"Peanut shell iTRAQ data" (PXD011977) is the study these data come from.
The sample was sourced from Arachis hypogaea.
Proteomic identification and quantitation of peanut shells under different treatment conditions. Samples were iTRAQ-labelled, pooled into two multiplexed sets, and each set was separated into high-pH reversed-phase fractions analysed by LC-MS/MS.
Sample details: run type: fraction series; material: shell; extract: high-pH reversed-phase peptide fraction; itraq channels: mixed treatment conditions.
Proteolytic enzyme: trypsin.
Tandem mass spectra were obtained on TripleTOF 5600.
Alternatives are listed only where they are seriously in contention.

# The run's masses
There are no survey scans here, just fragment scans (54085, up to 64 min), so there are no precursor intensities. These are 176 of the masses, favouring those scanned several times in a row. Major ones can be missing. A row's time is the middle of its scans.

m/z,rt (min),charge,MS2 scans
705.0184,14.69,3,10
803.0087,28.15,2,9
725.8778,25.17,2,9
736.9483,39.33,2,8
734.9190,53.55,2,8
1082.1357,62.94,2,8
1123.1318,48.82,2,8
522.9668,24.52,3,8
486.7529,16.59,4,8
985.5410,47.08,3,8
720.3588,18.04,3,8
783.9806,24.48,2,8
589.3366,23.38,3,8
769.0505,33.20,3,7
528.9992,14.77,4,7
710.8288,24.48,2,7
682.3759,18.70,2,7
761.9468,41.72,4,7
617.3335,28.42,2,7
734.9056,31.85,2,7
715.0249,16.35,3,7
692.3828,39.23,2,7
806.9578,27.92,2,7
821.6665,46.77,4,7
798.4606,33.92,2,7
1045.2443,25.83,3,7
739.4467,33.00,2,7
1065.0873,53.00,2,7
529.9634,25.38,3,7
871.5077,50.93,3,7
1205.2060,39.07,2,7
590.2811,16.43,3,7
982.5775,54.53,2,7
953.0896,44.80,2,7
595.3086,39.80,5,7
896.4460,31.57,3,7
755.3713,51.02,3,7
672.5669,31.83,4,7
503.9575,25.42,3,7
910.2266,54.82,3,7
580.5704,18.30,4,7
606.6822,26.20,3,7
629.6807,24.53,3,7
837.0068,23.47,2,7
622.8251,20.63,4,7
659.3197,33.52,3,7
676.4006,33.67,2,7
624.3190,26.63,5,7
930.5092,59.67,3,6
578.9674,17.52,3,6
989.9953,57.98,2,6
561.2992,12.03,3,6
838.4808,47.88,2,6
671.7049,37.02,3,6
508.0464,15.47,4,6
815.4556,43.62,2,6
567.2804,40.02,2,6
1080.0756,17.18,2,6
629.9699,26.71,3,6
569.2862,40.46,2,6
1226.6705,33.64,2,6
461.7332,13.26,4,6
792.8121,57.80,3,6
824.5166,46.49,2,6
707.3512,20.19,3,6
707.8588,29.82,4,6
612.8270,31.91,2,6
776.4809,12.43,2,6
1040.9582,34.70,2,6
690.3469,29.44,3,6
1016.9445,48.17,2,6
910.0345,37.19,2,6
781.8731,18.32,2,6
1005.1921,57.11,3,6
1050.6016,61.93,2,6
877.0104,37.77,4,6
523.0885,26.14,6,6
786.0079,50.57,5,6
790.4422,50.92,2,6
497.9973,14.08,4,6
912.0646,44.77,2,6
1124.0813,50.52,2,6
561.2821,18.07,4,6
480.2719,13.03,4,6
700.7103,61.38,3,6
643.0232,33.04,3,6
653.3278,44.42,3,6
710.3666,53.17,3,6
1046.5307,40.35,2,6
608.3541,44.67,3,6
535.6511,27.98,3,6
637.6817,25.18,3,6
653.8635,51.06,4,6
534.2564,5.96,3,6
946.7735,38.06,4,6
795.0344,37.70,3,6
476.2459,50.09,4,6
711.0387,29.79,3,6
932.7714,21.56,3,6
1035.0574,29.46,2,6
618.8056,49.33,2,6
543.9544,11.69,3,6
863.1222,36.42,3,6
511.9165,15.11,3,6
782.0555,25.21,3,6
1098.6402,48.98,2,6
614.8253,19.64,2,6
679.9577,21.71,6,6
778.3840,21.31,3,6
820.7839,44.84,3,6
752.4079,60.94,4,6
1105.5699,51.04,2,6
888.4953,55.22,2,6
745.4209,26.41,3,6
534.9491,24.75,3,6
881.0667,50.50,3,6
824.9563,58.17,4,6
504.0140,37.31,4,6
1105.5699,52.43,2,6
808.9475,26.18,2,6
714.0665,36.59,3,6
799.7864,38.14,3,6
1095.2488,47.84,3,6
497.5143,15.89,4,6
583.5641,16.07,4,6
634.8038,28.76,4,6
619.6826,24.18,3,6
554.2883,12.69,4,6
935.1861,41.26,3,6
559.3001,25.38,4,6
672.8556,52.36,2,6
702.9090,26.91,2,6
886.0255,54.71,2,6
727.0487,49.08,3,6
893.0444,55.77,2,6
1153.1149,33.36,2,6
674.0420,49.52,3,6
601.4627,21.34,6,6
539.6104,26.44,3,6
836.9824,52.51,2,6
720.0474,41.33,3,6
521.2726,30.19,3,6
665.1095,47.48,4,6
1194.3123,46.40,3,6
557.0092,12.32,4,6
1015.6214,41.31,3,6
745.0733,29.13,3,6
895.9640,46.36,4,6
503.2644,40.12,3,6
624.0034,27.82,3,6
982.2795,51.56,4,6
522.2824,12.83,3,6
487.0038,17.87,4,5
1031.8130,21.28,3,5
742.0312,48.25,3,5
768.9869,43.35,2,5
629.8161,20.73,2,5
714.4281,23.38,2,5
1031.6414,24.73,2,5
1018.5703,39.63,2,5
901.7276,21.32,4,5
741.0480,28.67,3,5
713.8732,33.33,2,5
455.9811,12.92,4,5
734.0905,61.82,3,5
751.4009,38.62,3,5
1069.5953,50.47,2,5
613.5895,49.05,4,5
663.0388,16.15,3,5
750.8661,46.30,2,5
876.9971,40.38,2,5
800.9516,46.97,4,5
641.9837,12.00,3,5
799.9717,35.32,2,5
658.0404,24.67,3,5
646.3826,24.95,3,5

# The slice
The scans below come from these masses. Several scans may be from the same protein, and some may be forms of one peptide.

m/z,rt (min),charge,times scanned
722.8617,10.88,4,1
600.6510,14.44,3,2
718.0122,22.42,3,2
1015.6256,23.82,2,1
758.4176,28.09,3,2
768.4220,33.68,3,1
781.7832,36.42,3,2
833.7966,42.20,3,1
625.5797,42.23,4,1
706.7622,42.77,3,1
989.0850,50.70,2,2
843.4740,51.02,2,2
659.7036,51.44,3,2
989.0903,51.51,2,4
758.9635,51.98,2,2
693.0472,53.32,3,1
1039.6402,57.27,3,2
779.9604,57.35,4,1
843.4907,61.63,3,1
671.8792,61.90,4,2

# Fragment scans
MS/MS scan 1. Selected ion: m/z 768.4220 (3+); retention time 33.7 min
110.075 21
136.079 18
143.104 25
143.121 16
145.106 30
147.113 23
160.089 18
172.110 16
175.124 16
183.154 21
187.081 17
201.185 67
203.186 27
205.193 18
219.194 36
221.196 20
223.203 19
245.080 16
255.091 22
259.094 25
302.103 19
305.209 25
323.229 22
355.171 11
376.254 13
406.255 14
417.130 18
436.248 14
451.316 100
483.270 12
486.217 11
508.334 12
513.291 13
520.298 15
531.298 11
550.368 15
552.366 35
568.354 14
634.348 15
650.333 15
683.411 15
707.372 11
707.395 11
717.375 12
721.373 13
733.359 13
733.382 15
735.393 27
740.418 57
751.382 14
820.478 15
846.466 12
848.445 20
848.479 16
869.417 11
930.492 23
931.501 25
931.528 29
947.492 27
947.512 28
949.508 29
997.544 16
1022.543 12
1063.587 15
Ranked matches:
* (+304.21)-TNNTLTIIDSGIGM(+15.99)TK(+304.21), 99%
Protein: Histidine kinase/HSP90-like ATPase domain-containing protein (Ahy_A07g031110, A0A445C2X2)
Fragment matches: 451.32 -> y1, 552.37 -> y2, 949.51 -> b6, 931.53 -> b6-H2O, 735.39 -> b4, 305.21 -> whole tag, 848.48 -> b5, 520.30 -> b2, 820.48 -> a5, 634.35 -> b3, 406.26 -> b1, 717.38 -> b4-H2O, 707.40 -> a4

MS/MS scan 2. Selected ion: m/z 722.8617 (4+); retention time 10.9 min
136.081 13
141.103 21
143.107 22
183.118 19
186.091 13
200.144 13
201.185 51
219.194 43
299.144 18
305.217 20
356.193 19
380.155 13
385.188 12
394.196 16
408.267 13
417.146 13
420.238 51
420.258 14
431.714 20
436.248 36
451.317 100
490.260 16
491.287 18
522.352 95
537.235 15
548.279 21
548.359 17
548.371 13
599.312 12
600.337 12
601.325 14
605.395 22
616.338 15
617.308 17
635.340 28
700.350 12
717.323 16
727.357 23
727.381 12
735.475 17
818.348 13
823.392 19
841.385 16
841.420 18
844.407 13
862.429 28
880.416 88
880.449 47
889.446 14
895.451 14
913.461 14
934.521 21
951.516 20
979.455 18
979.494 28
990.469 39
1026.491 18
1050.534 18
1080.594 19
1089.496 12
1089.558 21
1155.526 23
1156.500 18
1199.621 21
Ranked matches:
* (+304.21)-DAGSTSGVAASNASQTVESENVAK(+304.21), 90%
Protein: ZZ-type domain-containing protein (Ahy_A01g002202, A0A445EQK7)
Fragment matches: 451.32 -> y1, 522.35 -> y2, 880.42 -> b7, 420.24 -> b1, 862.43 -> b7-H2O, 635.34 -> b4, 979.49 -> b8, 1199.62 -> y22^2, 934.52 -> y6-NH3, 1080.59 -> y7, 1050.53 -> b9, 617.31 -> b4-H2O, 735.48 -> y4

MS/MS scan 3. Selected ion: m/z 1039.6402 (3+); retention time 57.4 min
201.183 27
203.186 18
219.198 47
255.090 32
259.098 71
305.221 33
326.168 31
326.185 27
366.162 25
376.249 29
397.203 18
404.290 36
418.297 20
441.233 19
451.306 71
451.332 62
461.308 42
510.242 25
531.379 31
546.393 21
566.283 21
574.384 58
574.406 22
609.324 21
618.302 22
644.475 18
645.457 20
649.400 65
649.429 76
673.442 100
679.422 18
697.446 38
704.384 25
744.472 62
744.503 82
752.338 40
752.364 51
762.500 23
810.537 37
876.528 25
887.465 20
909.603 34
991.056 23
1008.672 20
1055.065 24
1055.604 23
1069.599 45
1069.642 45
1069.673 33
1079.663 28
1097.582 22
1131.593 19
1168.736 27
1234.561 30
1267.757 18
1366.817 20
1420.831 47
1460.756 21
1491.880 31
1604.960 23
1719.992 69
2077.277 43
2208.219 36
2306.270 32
Ranked matches:
* (+304.21)-K(+304.21)LNDLLDALDFNQVVIFVK(+304.21), 95%
Protein: RNA helicase (Ahy_A02g009950, A0A445EIW8)
Fragment matches: 451.31 -> y1, 1719.99 -> b10, 1420.83 -> b7, 697.45 -> y3, 810.54 -> y4, 2208.22 -> b14, 909.60 -> y5, 1491.88 -> b8, 1079.66 -> b4, 1055.07 -> b13^2, 991.06 -> b12^2, 1604.96 -> b9, 1008.67 -> y6

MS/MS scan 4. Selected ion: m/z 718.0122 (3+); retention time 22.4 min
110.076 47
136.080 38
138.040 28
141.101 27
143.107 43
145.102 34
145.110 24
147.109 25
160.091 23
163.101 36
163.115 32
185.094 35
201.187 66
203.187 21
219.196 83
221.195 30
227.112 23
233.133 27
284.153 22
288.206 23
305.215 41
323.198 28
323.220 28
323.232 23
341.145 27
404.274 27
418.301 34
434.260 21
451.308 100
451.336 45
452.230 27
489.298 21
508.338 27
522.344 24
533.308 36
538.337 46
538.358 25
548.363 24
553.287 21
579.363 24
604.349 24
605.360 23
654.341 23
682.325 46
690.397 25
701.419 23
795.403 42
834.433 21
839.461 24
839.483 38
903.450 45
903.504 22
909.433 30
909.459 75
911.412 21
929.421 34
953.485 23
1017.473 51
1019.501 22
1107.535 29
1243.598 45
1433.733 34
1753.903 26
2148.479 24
Ranked matches:
* (+304.21)-TM(+15.99)EINPENPIM(+15.99)EELR, 90%
Protein: Histidine kinase/HSP90-like ATPase domain-containing protein (Ahy_A07g031110, A0A445C2X2)
Fragment matches: 909.46 -> b5, 682.33 -> b3, 903.45 -> y7, 1243.60 -> y10, 795.40 -> b4, 452.23 -> y7^2, 839.46 -> y7-CH4SO, 288.21 -> y2, 654.34 -> a3, 553.29 -> b2

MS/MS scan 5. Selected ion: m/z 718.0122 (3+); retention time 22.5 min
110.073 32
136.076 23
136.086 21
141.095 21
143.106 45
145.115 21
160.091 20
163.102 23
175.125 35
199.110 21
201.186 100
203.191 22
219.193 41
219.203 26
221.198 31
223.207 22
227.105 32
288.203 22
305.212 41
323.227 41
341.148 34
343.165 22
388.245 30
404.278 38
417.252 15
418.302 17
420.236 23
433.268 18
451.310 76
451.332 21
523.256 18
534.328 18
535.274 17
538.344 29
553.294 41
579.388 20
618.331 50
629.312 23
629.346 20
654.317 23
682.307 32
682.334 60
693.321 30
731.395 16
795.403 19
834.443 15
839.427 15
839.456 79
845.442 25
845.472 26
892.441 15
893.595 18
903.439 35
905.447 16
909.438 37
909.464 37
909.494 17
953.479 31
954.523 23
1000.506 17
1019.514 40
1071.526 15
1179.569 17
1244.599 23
Same precursor as scan 4 and at about the same time. The peaks in common include that scan's b2, b3, b5 and y2.
Ranked matches:
* (+304.21)-TM(+15.99)EINPENPIM(+15.99)EELR, 90%
Protein: Histidine kinase/HSP90-like ATPase domain-containing protein (Ahy_A07g031110, A0A445C2X2)
Fragment matches: 839.46 -> y7-CH4SO, 682.33 -> b3, 553.29 -> b2, 305.21 -> whole tag, 909.46 -> b5, 693.32 -> y5, 288.20 -> y2, 892.44 -> b5-NH3

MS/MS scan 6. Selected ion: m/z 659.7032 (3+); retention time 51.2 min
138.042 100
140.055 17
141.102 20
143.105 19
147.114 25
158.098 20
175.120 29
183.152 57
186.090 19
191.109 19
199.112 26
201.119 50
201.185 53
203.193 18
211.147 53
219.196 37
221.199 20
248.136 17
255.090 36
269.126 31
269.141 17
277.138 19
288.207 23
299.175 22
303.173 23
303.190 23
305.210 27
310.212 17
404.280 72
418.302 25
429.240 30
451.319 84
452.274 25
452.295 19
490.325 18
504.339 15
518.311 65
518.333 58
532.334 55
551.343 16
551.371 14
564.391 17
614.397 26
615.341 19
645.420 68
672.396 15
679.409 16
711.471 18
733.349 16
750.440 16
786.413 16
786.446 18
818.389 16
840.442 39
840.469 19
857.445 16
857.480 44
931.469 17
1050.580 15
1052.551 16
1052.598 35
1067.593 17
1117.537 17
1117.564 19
Ranked matches:
* (+304.21)-FVQAVTDQAVGVGLIR, 90%
Protein: signal-recognition-particle GTPase (Ahy_A06g028200, A0A445CQI5)
Fragment matches: 175.12 -> y1, 305.21 -> whole tag, 614.40 -> y6, 452.27 -> b1, 288.21 -> y2, 679.41 -> b3, 551.34 -> b2, 750.44 -> b4

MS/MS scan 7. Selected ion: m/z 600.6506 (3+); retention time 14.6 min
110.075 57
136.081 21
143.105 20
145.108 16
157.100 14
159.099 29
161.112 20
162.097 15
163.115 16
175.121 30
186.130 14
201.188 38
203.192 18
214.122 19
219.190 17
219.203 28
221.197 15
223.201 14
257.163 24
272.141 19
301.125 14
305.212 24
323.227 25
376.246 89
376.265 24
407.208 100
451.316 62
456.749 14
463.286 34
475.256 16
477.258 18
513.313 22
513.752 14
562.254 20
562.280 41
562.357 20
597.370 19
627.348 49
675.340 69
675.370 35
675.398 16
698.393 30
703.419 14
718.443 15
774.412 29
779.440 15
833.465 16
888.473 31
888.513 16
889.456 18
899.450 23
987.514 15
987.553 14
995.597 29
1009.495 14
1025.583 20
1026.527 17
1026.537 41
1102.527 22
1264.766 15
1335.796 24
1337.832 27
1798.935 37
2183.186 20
Ranked matches:
* (+304.21)-AHNADVNVISWNR, 99%
Protein: Histone-binding protein RBBP4-like N-terminal domain-containing protein (Ahy_B02g057506, A0A445ACE3)
Fragment matches: 407.21 -> b5^2, 376.25 -> b1, 110.08 -> immonium H, 627.35 -> b3, 562.28 -> y4, 675.37 -> y5, 888.47 -> y7, 698.39 -> b4, 175.12 -> y1, 774.41 -> y6, 257.16 -> b2^2, 305.21 -> whole tag, 513.31 -> b2, 272.14 -> y2-NH3, 1026.53 -> b7, 987.55 -> y8, 456.75 -> b6^2, 1009.50 -> b7-NH3

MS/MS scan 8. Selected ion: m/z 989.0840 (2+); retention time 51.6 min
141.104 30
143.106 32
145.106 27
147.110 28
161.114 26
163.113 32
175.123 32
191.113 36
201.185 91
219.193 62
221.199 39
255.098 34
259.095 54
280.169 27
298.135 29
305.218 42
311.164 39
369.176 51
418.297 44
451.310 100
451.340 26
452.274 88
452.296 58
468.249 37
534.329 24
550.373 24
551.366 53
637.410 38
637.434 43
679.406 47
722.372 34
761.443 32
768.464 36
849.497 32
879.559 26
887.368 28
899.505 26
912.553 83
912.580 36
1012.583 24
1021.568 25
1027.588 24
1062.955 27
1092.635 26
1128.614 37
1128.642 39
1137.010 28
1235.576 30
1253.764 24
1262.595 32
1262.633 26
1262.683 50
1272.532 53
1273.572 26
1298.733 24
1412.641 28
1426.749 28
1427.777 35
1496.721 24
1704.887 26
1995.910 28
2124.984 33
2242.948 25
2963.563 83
Ranked matches:
* (+304.21)-FVQAVTDQAVGVGLIR, 90%
Protein: signal-recognition-particle GTPase (Ahy_A06g028200, A0A445CQI5)
Fragment matches: 452.27 -> b1, 912.55 -> y9, 679.41 -> b3, 1128.64 -> y11, 849.50 -> b5, 1027.59 -> y10, 1298.73 -> y13
Probably mixed in: (+304.21)-SAALNLFAPSHGSFPSLQDAYEALR (3+), giving 722.37 -> y6, 761.44 -> b5, 1262.63 -> y11, 1496.72 -> y13, 1704.89 -> b14

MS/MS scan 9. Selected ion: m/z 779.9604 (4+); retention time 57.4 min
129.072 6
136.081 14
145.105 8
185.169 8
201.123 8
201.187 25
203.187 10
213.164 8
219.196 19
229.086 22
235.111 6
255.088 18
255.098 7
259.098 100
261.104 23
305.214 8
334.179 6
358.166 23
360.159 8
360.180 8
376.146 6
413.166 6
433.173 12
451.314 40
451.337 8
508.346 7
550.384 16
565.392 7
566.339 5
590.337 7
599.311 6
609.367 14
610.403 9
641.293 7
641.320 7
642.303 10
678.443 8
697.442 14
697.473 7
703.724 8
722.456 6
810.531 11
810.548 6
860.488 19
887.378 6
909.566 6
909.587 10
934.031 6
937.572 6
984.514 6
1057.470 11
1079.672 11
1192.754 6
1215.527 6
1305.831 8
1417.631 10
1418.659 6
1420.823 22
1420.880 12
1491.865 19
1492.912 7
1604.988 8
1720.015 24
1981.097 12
The same neutral mass as scan 3, at another charge and at about the same time. The peaks in common include scan 3's b4, b9, b10, y1, y3 and y4.
Ranked matches:
* (+304.21)-K(+304.21)LNDLLDALDFNQVVIFVK(+304.21), 99%
Protein: RNA helicase (Ahy_A02g009950, A0A445EIW8)
Fragment matches: 451.31 -> y1, 1720.02 -> b10, 550.38 -> y2, 697.44 -> y3, 1420.88 -> b7, 1981.10 -> b12, 810.53 -> y4, 1079.67 -> b4, 1305.83 -> b6, 1604.99 -> b9, 934.03 -> b11^2, 1192.75 -> b5

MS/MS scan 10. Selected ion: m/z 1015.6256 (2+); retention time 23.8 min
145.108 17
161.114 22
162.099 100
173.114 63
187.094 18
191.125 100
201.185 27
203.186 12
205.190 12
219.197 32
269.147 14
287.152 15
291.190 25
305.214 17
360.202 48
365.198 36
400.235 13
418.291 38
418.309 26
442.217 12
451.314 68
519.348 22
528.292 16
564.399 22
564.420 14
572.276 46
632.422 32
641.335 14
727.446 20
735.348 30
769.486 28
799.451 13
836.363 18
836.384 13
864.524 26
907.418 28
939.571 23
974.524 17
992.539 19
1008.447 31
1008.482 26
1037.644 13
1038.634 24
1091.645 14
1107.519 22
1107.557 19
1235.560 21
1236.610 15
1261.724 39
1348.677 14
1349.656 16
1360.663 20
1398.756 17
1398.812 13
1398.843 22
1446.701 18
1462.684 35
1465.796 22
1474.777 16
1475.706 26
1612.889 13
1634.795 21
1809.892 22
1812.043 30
Ranked matches:
* (+304.21)-LTLHGLVQHYIK(+304.21), 99%
Protein: RNA helicase (Ahy_A02g009950, A0A445EIW8)
Fragment matches: 451.31 -> y1, 1261.72 -> y8, 418.29 -> b1, 632.42 -> b3, 769.49 -> b4, 864.52 -> y4, 1038.63 -> b7, 939.57 -> b6, 519.35 -> b2, 564.40 -> y2, 1091.65 -> y6, 1398.81 -> y9

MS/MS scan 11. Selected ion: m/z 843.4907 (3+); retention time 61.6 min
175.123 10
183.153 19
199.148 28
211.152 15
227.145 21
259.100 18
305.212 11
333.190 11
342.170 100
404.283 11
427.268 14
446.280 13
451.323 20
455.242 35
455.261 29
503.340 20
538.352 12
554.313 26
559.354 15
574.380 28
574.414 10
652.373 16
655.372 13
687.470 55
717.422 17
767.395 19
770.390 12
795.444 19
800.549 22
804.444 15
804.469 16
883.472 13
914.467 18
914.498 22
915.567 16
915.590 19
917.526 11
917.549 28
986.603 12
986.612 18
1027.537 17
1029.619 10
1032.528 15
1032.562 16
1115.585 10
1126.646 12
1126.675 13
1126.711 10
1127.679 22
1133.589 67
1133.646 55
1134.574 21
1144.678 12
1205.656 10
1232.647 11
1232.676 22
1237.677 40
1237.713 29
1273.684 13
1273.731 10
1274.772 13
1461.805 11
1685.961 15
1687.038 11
Ranked matches:
* (+304.21)-VVALLDAASFPILFDNSK(+304.21), 99%
Protein: Allene oxide synthase (Ahy_B03g068169, A0A445A908)
Fragment matches: 687.47 -> b4, 1237.71 -> y8, 574.38 -> b3, 800.55 -> b5, 914.50 -> y5, 451.32 -> y1, 503.34 -> b2, 915.59 -> b6, 986.61 -> b7, 1126.68 -> b9-H2O, 538.35 -> y2, 1144.68 -> b9, 404.28 -> b1, 305.21 -> whole tag, 1273.73 -> b10-H2O

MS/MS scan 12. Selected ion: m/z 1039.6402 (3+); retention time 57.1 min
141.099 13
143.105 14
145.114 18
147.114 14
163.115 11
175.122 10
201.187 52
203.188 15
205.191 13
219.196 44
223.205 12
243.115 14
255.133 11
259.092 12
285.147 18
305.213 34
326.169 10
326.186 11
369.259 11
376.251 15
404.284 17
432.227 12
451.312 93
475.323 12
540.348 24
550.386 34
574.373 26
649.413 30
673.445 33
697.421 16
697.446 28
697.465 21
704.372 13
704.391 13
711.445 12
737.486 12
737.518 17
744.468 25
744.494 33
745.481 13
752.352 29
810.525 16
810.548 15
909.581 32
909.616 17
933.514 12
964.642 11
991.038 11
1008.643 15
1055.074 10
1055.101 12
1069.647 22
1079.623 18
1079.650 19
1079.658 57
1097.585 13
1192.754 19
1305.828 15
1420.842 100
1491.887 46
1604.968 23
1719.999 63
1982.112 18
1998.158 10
Same precursor as scan 3 and at about the same time. Shared peaks include scan 3's b7, b8, b9, b10, y1, y3, y4 and y5.
Ranked matches:
* (+304.21)-K(+304.21)LNDLLDALDFNQVVIFVK(+304.21), 99%
Protein: RNA helicase (Ahy_A02g009950, A0A445EIW8)
Fragment matches: 1420.84 -> b7, 451.31 -> y1, 1720.00 -> b10, 1079.66 -> b4, 1491.89 -> b8, 550.39 -> y2, 305.21 -> whole tag, 697.45 -> y3, 540.35 -> b4^2, 1604.97 -> b9, 1192.75 -> b5, 737.52 -> b1, 909.62 -> y5, 810.55 -> y4, 1305.83 -> b6, 1055.10 -> b13^2, 964.64 -> b3, 369.26 -> b1^2

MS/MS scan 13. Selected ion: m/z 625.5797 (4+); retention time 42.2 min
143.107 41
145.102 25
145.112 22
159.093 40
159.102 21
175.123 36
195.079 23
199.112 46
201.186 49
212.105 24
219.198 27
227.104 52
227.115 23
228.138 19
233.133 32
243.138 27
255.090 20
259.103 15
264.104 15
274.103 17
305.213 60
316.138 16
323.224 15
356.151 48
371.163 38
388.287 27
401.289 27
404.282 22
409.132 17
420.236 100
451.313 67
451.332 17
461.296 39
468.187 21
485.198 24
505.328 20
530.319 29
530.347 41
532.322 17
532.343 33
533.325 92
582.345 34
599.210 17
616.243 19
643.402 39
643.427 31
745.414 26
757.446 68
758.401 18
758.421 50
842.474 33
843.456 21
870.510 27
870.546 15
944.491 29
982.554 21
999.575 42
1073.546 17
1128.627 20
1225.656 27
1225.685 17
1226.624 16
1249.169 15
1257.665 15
Ranked matches:
* (+304.21)-DIPQWELAAEVTPYMK(+304.21), 99%
Protein: Uncharacterized protein (Ahy_Scaffold1g106888, A0A444WSZ1)
Fragment matches: 420.24 -> b1, 451.31 -> y1, 758.42 -> b4, 159.09 -> immonium W, 842.47 -> y4, 745.41 -> y3, 505.33 -> a2, 1073.55 -> b6, 1257.67 -> b8

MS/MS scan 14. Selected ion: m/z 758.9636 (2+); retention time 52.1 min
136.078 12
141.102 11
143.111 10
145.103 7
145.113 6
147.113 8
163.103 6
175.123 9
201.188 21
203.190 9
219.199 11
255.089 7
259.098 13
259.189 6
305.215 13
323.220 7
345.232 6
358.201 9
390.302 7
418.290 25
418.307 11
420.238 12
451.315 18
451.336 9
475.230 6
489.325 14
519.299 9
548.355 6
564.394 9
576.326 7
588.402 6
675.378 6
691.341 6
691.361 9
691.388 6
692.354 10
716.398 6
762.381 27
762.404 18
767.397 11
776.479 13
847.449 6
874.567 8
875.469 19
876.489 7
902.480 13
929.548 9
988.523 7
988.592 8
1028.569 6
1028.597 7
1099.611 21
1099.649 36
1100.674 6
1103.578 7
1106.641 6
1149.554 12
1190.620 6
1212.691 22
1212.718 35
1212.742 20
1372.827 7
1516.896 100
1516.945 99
Ranked matches:
* (+304.21)-IAVTLLQEIGR, 90%
Protein: Uncharacterized protein (Ahy_Scaffold1g106888, A0A444WSZ1)
Fragment matches: 1099.65 -> y10, 418.29 -> b1, 489.33 -> b2, 929.55 -> y8, 358.20 -> y6^2, 390.30 -> a1, 1028.60 -> y9, 588.40 -> b3

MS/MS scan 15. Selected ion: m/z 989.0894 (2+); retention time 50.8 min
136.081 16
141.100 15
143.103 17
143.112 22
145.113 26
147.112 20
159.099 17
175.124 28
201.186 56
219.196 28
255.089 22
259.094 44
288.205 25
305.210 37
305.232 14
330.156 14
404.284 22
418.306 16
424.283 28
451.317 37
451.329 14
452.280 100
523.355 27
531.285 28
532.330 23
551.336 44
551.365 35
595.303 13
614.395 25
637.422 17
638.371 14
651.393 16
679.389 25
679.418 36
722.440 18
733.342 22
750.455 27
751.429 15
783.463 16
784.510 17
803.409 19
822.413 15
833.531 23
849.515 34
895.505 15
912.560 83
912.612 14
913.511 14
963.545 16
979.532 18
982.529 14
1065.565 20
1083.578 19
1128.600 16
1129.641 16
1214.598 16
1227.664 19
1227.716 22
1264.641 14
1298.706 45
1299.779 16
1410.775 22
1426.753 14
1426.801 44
The same precursor as scan 8. The peaks in common include that scan's b1, b3, b5 and y9.
Ranked matches:
* (+304.21)-FVQAVTDQAVGVGLIR, 99%
Protein: signal-recognition-particle GTPase (Ahy_A06g028200, A0A445CQI5)
Fragment matches: 452.28 -> b1, 912.56 -> y9, 1426.80 -> y14, 679.42 -> b3, 849.52 -> b5, 424.28 -> a1, 523.36 -> a2, 750.46 -> b4, 288.21 -> y2, 614.40 -> y6, 1227.72 -> y12, 784.51 -> y8

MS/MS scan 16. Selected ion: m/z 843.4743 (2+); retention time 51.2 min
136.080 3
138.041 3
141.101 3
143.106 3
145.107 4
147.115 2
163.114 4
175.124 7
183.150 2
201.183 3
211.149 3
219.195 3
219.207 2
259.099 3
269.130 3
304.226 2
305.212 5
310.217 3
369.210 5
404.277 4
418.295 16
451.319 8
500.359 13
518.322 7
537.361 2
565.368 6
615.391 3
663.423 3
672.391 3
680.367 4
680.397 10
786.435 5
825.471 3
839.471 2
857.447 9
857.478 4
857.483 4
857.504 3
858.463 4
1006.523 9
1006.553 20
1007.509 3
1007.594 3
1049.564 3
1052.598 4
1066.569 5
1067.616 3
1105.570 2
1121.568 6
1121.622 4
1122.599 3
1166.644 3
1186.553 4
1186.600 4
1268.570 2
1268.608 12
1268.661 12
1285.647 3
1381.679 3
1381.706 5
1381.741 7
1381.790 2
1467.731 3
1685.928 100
Ranked matches:
* (+304.21)-IFN(+0.98)YVEDVLIR, 99%
Protein: Allene oxide synthase (Ahy_B03g068169, A0A445A908)
Fragment matches: 1006.55 -> y8, 418.30 -> b1, 500.36 -> y4, 1268.66 -> y10, 680.40 -> b3, 565.37 -> b2, 1121.57 -> y9, 1381.71 -> b9-NH3, 305.21 -> whole tag, 1186.60 -> b7, 825.47 -> y7-H2O, 1285.65 -> b8, 615.39 -> y5, 537.36 -> a2

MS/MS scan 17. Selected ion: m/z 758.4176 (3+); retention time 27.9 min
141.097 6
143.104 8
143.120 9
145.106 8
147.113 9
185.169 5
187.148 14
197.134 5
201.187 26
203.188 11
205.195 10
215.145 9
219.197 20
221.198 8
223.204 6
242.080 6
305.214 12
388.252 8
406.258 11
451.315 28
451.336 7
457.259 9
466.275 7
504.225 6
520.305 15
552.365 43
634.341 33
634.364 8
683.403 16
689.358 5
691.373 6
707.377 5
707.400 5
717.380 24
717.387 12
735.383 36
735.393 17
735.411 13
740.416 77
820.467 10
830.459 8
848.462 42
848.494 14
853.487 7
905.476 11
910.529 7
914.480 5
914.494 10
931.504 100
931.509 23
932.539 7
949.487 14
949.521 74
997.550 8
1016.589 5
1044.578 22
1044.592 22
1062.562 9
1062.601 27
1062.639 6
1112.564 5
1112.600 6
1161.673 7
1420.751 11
Ranked matches:
* (+304.21)-TNNTLTIVDSGIGMTK(+304.21), 99%
Protein: a variant or close relative of Histidine kinase/HSP90-like ATPase domain-containing protein (Ahy_A07g031110, A0A445C2X2)
Fragment matches: 740.42 -> y4, 949.52 -> b6, 552.37 -> y2, 634.34 -> b3, 451.32 -> y1, 1062.60 -> b7, 931.51 -> b6-H2O, 1044.59 -> b7-H2O, 735.39 -> b4, 683.40 -> y3, 520.31 -> b2, 717.39 -> b4-H2O, 406.26 -> b1, 1420.75 -> b11, 820.47 -> y13^2, 997.55 -> y7, 830.46 -> b5-H2O, 910.53 -> y6, 1161.67 -> b8, 1112.60 -> y8, 707.40 -> a4

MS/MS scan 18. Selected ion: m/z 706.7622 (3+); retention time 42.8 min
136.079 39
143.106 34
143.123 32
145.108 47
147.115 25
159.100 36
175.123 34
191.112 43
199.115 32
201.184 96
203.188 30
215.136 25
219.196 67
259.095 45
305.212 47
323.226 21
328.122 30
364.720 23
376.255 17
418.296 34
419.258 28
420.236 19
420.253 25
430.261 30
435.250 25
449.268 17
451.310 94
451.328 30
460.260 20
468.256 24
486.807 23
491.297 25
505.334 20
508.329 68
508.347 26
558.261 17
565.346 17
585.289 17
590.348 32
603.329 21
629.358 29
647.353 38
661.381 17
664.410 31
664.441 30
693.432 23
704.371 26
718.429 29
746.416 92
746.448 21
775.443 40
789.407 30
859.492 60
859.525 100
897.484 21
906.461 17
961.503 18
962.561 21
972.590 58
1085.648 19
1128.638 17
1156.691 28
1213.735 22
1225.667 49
Ranked matches:
* (+304.21)-SGPTVILLAGLQGVGK(+304.21), 75%
Protein: signal-recognition-particle GTPase (Ahy_A06g028200, A0A445CQI5), if the peptide is right
Fragment matches: 859.53 -> b6, 451.31 -> y1, 972.59 -> b7, 305.21 -> whole tag, 664.44 -> y4, 629.36 -> b4-H2O, 508.35 -> y2, 1213.74 -> b10, 746.45 -> b5, 565.35 -> y9-NH3^2, 449.27 -> b2

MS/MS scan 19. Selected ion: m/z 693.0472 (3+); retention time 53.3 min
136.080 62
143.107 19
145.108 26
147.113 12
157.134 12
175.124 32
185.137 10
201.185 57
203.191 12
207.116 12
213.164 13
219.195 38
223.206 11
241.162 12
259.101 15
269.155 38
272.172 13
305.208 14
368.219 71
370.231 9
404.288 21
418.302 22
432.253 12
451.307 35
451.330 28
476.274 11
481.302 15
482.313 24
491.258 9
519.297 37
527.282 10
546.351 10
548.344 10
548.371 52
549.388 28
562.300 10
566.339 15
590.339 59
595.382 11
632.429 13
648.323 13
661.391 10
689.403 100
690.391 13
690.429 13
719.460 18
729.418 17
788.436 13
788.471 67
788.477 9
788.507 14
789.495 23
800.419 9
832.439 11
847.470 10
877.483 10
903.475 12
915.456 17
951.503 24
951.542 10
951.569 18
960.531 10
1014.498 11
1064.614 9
Ranked matches:
* (+304.21)-LTLSPSGTLAAITDSLGR, 90%
Protein: Rab3-GAP regulatory subunit N-terminal domain-containing protein (Ahy_B03g066294, A0A445A3R1)
Fragment matches: 418.30 -> b1, 719.46 -> b4, 305.21 -> whole tag, 632.43 -> b3, 648.32 -> y6, 432.25 -> y4, 903.48 -> y9, 832.44 -> y8

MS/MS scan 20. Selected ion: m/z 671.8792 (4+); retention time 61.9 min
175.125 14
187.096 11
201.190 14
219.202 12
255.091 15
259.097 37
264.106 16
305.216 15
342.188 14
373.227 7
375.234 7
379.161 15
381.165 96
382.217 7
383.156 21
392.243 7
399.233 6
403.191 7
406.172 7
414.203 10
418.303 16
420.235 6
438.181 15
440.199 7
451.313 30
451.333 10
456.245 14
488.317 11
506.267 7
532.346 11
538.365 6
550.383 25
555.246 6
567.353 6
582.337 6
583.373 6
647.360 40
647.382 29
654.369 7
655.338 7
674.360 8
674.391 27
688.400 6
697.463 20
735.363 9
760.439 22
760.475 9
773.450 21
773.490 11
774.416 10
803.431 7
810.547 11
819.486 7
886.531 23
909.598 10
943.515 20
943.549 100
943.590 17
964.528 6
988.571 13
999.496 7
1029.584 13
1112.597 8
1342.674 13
Compared with scan 9, the neutral mass is about 432.32 Da lighter. Recurring here: scan 9's y1, y2 and y4. Moved by the same mass: scan 9's b4 to 647.36 (b3 here), b5 to 760.44 (b4 here), b7 to 988.57 (b6 here).
Ranked matches:
* (+304.21)-LNDLLDALDFNQVVIFVK(+304.21), 99%
Protein: RNA helicase (Ahy_A02g009950, A0A445EIW8)
Fragment matches: 647.36 -> b3, 451.31 -> y1, 550.38 -> y2, 760.44 -> b4, 697.46 -> y3, 418.30 -> b1, 988.57 -> b6, 532.35 -> b2, 810.55 -> y4, 909.60 -> y5

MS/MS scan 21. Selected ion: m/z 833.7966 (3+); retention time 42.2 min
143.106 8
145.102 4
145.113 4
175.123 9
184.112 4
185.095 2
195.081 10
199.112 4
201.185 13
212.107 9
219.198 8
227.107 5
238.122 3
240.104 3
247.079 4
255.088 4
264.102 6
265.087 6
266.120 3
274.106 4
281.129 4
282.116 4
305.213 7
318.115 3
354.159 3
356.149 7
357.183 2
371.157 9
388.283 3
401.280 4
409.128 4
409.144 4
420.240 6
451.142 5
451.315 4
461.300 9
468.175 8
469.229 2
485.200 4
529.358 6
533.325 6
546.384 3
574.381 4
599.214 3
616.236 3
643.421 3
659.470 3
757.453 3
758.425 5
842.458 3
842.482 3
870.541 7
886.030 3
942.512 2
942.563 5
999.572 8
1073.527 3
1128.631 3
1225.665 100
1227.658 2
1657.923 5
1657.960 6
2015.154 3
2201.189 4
Same neutral mass as scan 13, in a different charge state and at about the same time. Recurring here: scan 13's b1, b4, y1 and y4.
Ranked matches:
* (+304.21)-DIPQWELAAEVTPYMK(+304.21), 90%
Protein: Uncharacterized protein (Ahy_Scaffold1g106888, A0A444WSZ1)
Fragment matches: 1225.67 -> y8-NH3, 305.21 -> whole tag, 533.33 -> b2, 420.24 -> b1, 758.43 -> b4, 451.32 -> y1, 842.48 -> y4

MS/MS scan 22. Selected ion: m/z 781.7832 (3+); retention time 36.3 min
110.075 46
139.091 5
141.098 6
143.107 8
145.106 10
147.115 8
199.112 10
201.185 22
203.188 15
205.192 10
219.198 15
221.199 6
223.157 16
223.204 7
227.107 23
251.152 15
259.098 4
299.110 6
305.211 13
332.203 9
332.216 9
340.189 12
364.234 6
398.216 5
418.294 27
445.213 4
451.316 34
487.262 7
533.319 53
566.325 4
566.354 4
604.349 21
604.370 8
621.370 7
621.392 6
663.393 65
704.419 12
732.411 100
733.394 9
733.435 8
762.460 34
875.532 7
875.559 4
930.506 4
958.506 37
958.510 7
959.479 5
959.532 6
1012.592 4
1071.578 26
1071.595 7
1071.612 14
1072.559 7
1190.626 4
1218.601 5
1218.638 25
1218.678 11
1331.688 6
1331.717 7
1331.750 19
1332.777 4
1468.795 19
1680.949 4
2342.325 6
Ranked matches:
* (+304.21)-LDAQPELFIHIVPDK(+304.21), 99%
Protein: Histidine kinase/HSP90-like ATPase domain-containing protein (Ahy_A07g031110, A0A445C2X2)
Fragment matches: 732.41 -> b4, 663.39 -> y3, 533.32 -> b2, 762.46 -> y4, 451.32 -> y1, 418.29 -> b1, 604.35 -> y13^3, 1331.75 -> b9, 1468.80 -> b10, 305.21 -> whole tag, 704.42 -> a4, 1218.68 -> b8, 332.20 -> y3^2, 604.37 -> b3, 958.51 -> b6, 1071.60 -> b7, 364.23 -> int IHI, 398.22 -> int FIH, 1012.59 -> y6, 566.35 -> y2, 875.56 -> y5, 1680.95 -> b12

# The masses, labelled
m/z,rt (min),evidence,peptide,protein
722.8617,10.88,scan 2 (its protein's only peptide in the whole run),(+304.21)-DAGSTSGVAASNASQTVESENVAK(+304.21),ZZ-type domain-containing protein (A0A445EQK7) (rests on one peptide)
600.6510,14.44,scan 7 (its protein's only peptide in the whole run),(+304.21)-AHNADVNVISWNR,Histone-binding protein RBBP4-like N-terminal domain-containing protein (A0A445ACE3) (rests on one peptide)
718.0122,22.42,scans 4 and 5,(+304.21)-TM(+15.99)EINPENPIM(+15.99)EELR,Histidine kinase/HSP90-like ATPase domain-containing protein (A0A445C2X2)
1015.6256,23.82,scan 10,(+304.21)-LTLHGLVQHYIK(+304.21),RNA helicase (A0A445EIW8)
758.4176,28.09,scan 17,(+304.21)-TNNTLTIVDSGIGMTK(+304.21),a variant or close relative of Histidine kinase/HSP90-like ATPase domain-containing protein (A0A445C2X2)
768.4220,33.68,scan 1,(+304.21)-TNNTLTIIDSGIGM(+15.99)TK(+304.21),Histidine kinase/HSP90-like ATPase domain-containing protein (A0A445C2X2)
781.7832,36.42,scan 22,(+304.21)-LDAQPELFIHIVPDK(+304.21),Histidine kinase/HSP90-like ATPase domain-containing protein (A0A445C2X2)
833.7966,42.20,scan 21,(+304.21)-DIPQWELAAEVTPYMK(+304.21),Uncharacterized protein (A0A444WSZ1)
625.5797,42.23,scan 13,(+304.21)-DIPQWELAAEVTPYMK(+304.21),Uncharacterized protein (A0A444WSZ1)
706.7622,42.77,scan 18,(+304.21)-SGPTVILLAGLQGVGK(+304.21) (uncertain),"signal-recognition-particle GTPase (A0A445CQI5), if the peptide is right"
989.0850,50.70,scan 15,(+304.21)-FVQAVTDQAVGVGLIR,signal-recognition-particle GTPase (A0A445CQI5)
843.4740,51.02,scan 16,(+304.21)-IFN(+0.98)YVEDVLIR,Allene oxide synthase (A0A445A908)
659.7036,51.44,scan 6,(+304.21)-FVQAVTDQAVGVGLIR,signal-recognition-particle GTPase (A0A445CQI5)
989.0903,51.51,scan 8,(+304.21)-FVQAVTDQAVGVGLIR,signal-recognition-particle GTPase (A0A445CQI5)
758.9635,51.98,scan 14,(+304.21)-IAVTLLQEIGR,Uncharacterized protein (A0A444WSZ1)
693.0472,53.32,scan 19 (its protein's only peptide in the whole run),(+304.21)-LTLSPSGTLAAITDSLGR,Rab3-GAP regulatory subunit N-terminal domain-containing protein (A0A445A3R1) (rests on one peptide)
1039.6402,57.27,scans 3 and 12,(+304.21)-K(+304.21)LNDLLDALDFNQVVIFVK(+304.21),RNA helicase (A0A445EIW8)
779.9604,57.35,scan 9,(+304.21)-K(+304.21)LNDLLDALDFNQVVIFVK(+304.21),RNA helicase (A0A445EIW8)
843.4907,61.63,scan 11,(+304.21)-VVALLDAASFPILFDNSK(+304.21),Allene oxide synthase (A0A445A908)
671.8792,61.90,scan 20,(+304.21)-LNDLLDALDFNQVVIFVK(+304.21),RNA helicase (A0A445EIW8)

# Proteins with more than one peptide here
- Scans 1, 4, 5, 17 and 22: 4 peptides of Histidine kinase/HSP90-like ATPase domain-containing protein (Ahy_A07g031110, A0A445C2X2) or of its close relatives.
- Scans 3, 9, 10, 12 and 20: 3 peptides of RNA helicase (Ahy_A02g009950, A0A445EIW8). These scans cover residues 765-776 and 785-803 of its 948 residues.
- Scans 11 and 16: 2 peptides of Allene oxide synthase (Ahy_B03g068169, A0A445A908). These scans cover residues 73-90 and 223-233 of its 482 residues.
- Scans 13, 14 and 21: 2 peptides of Uncharacterized protein (Ahy_Scaffold1g106888, A0A444WSZ1). These scans cover residues 1024-1039 and 1456-1466 of its 1618 residues.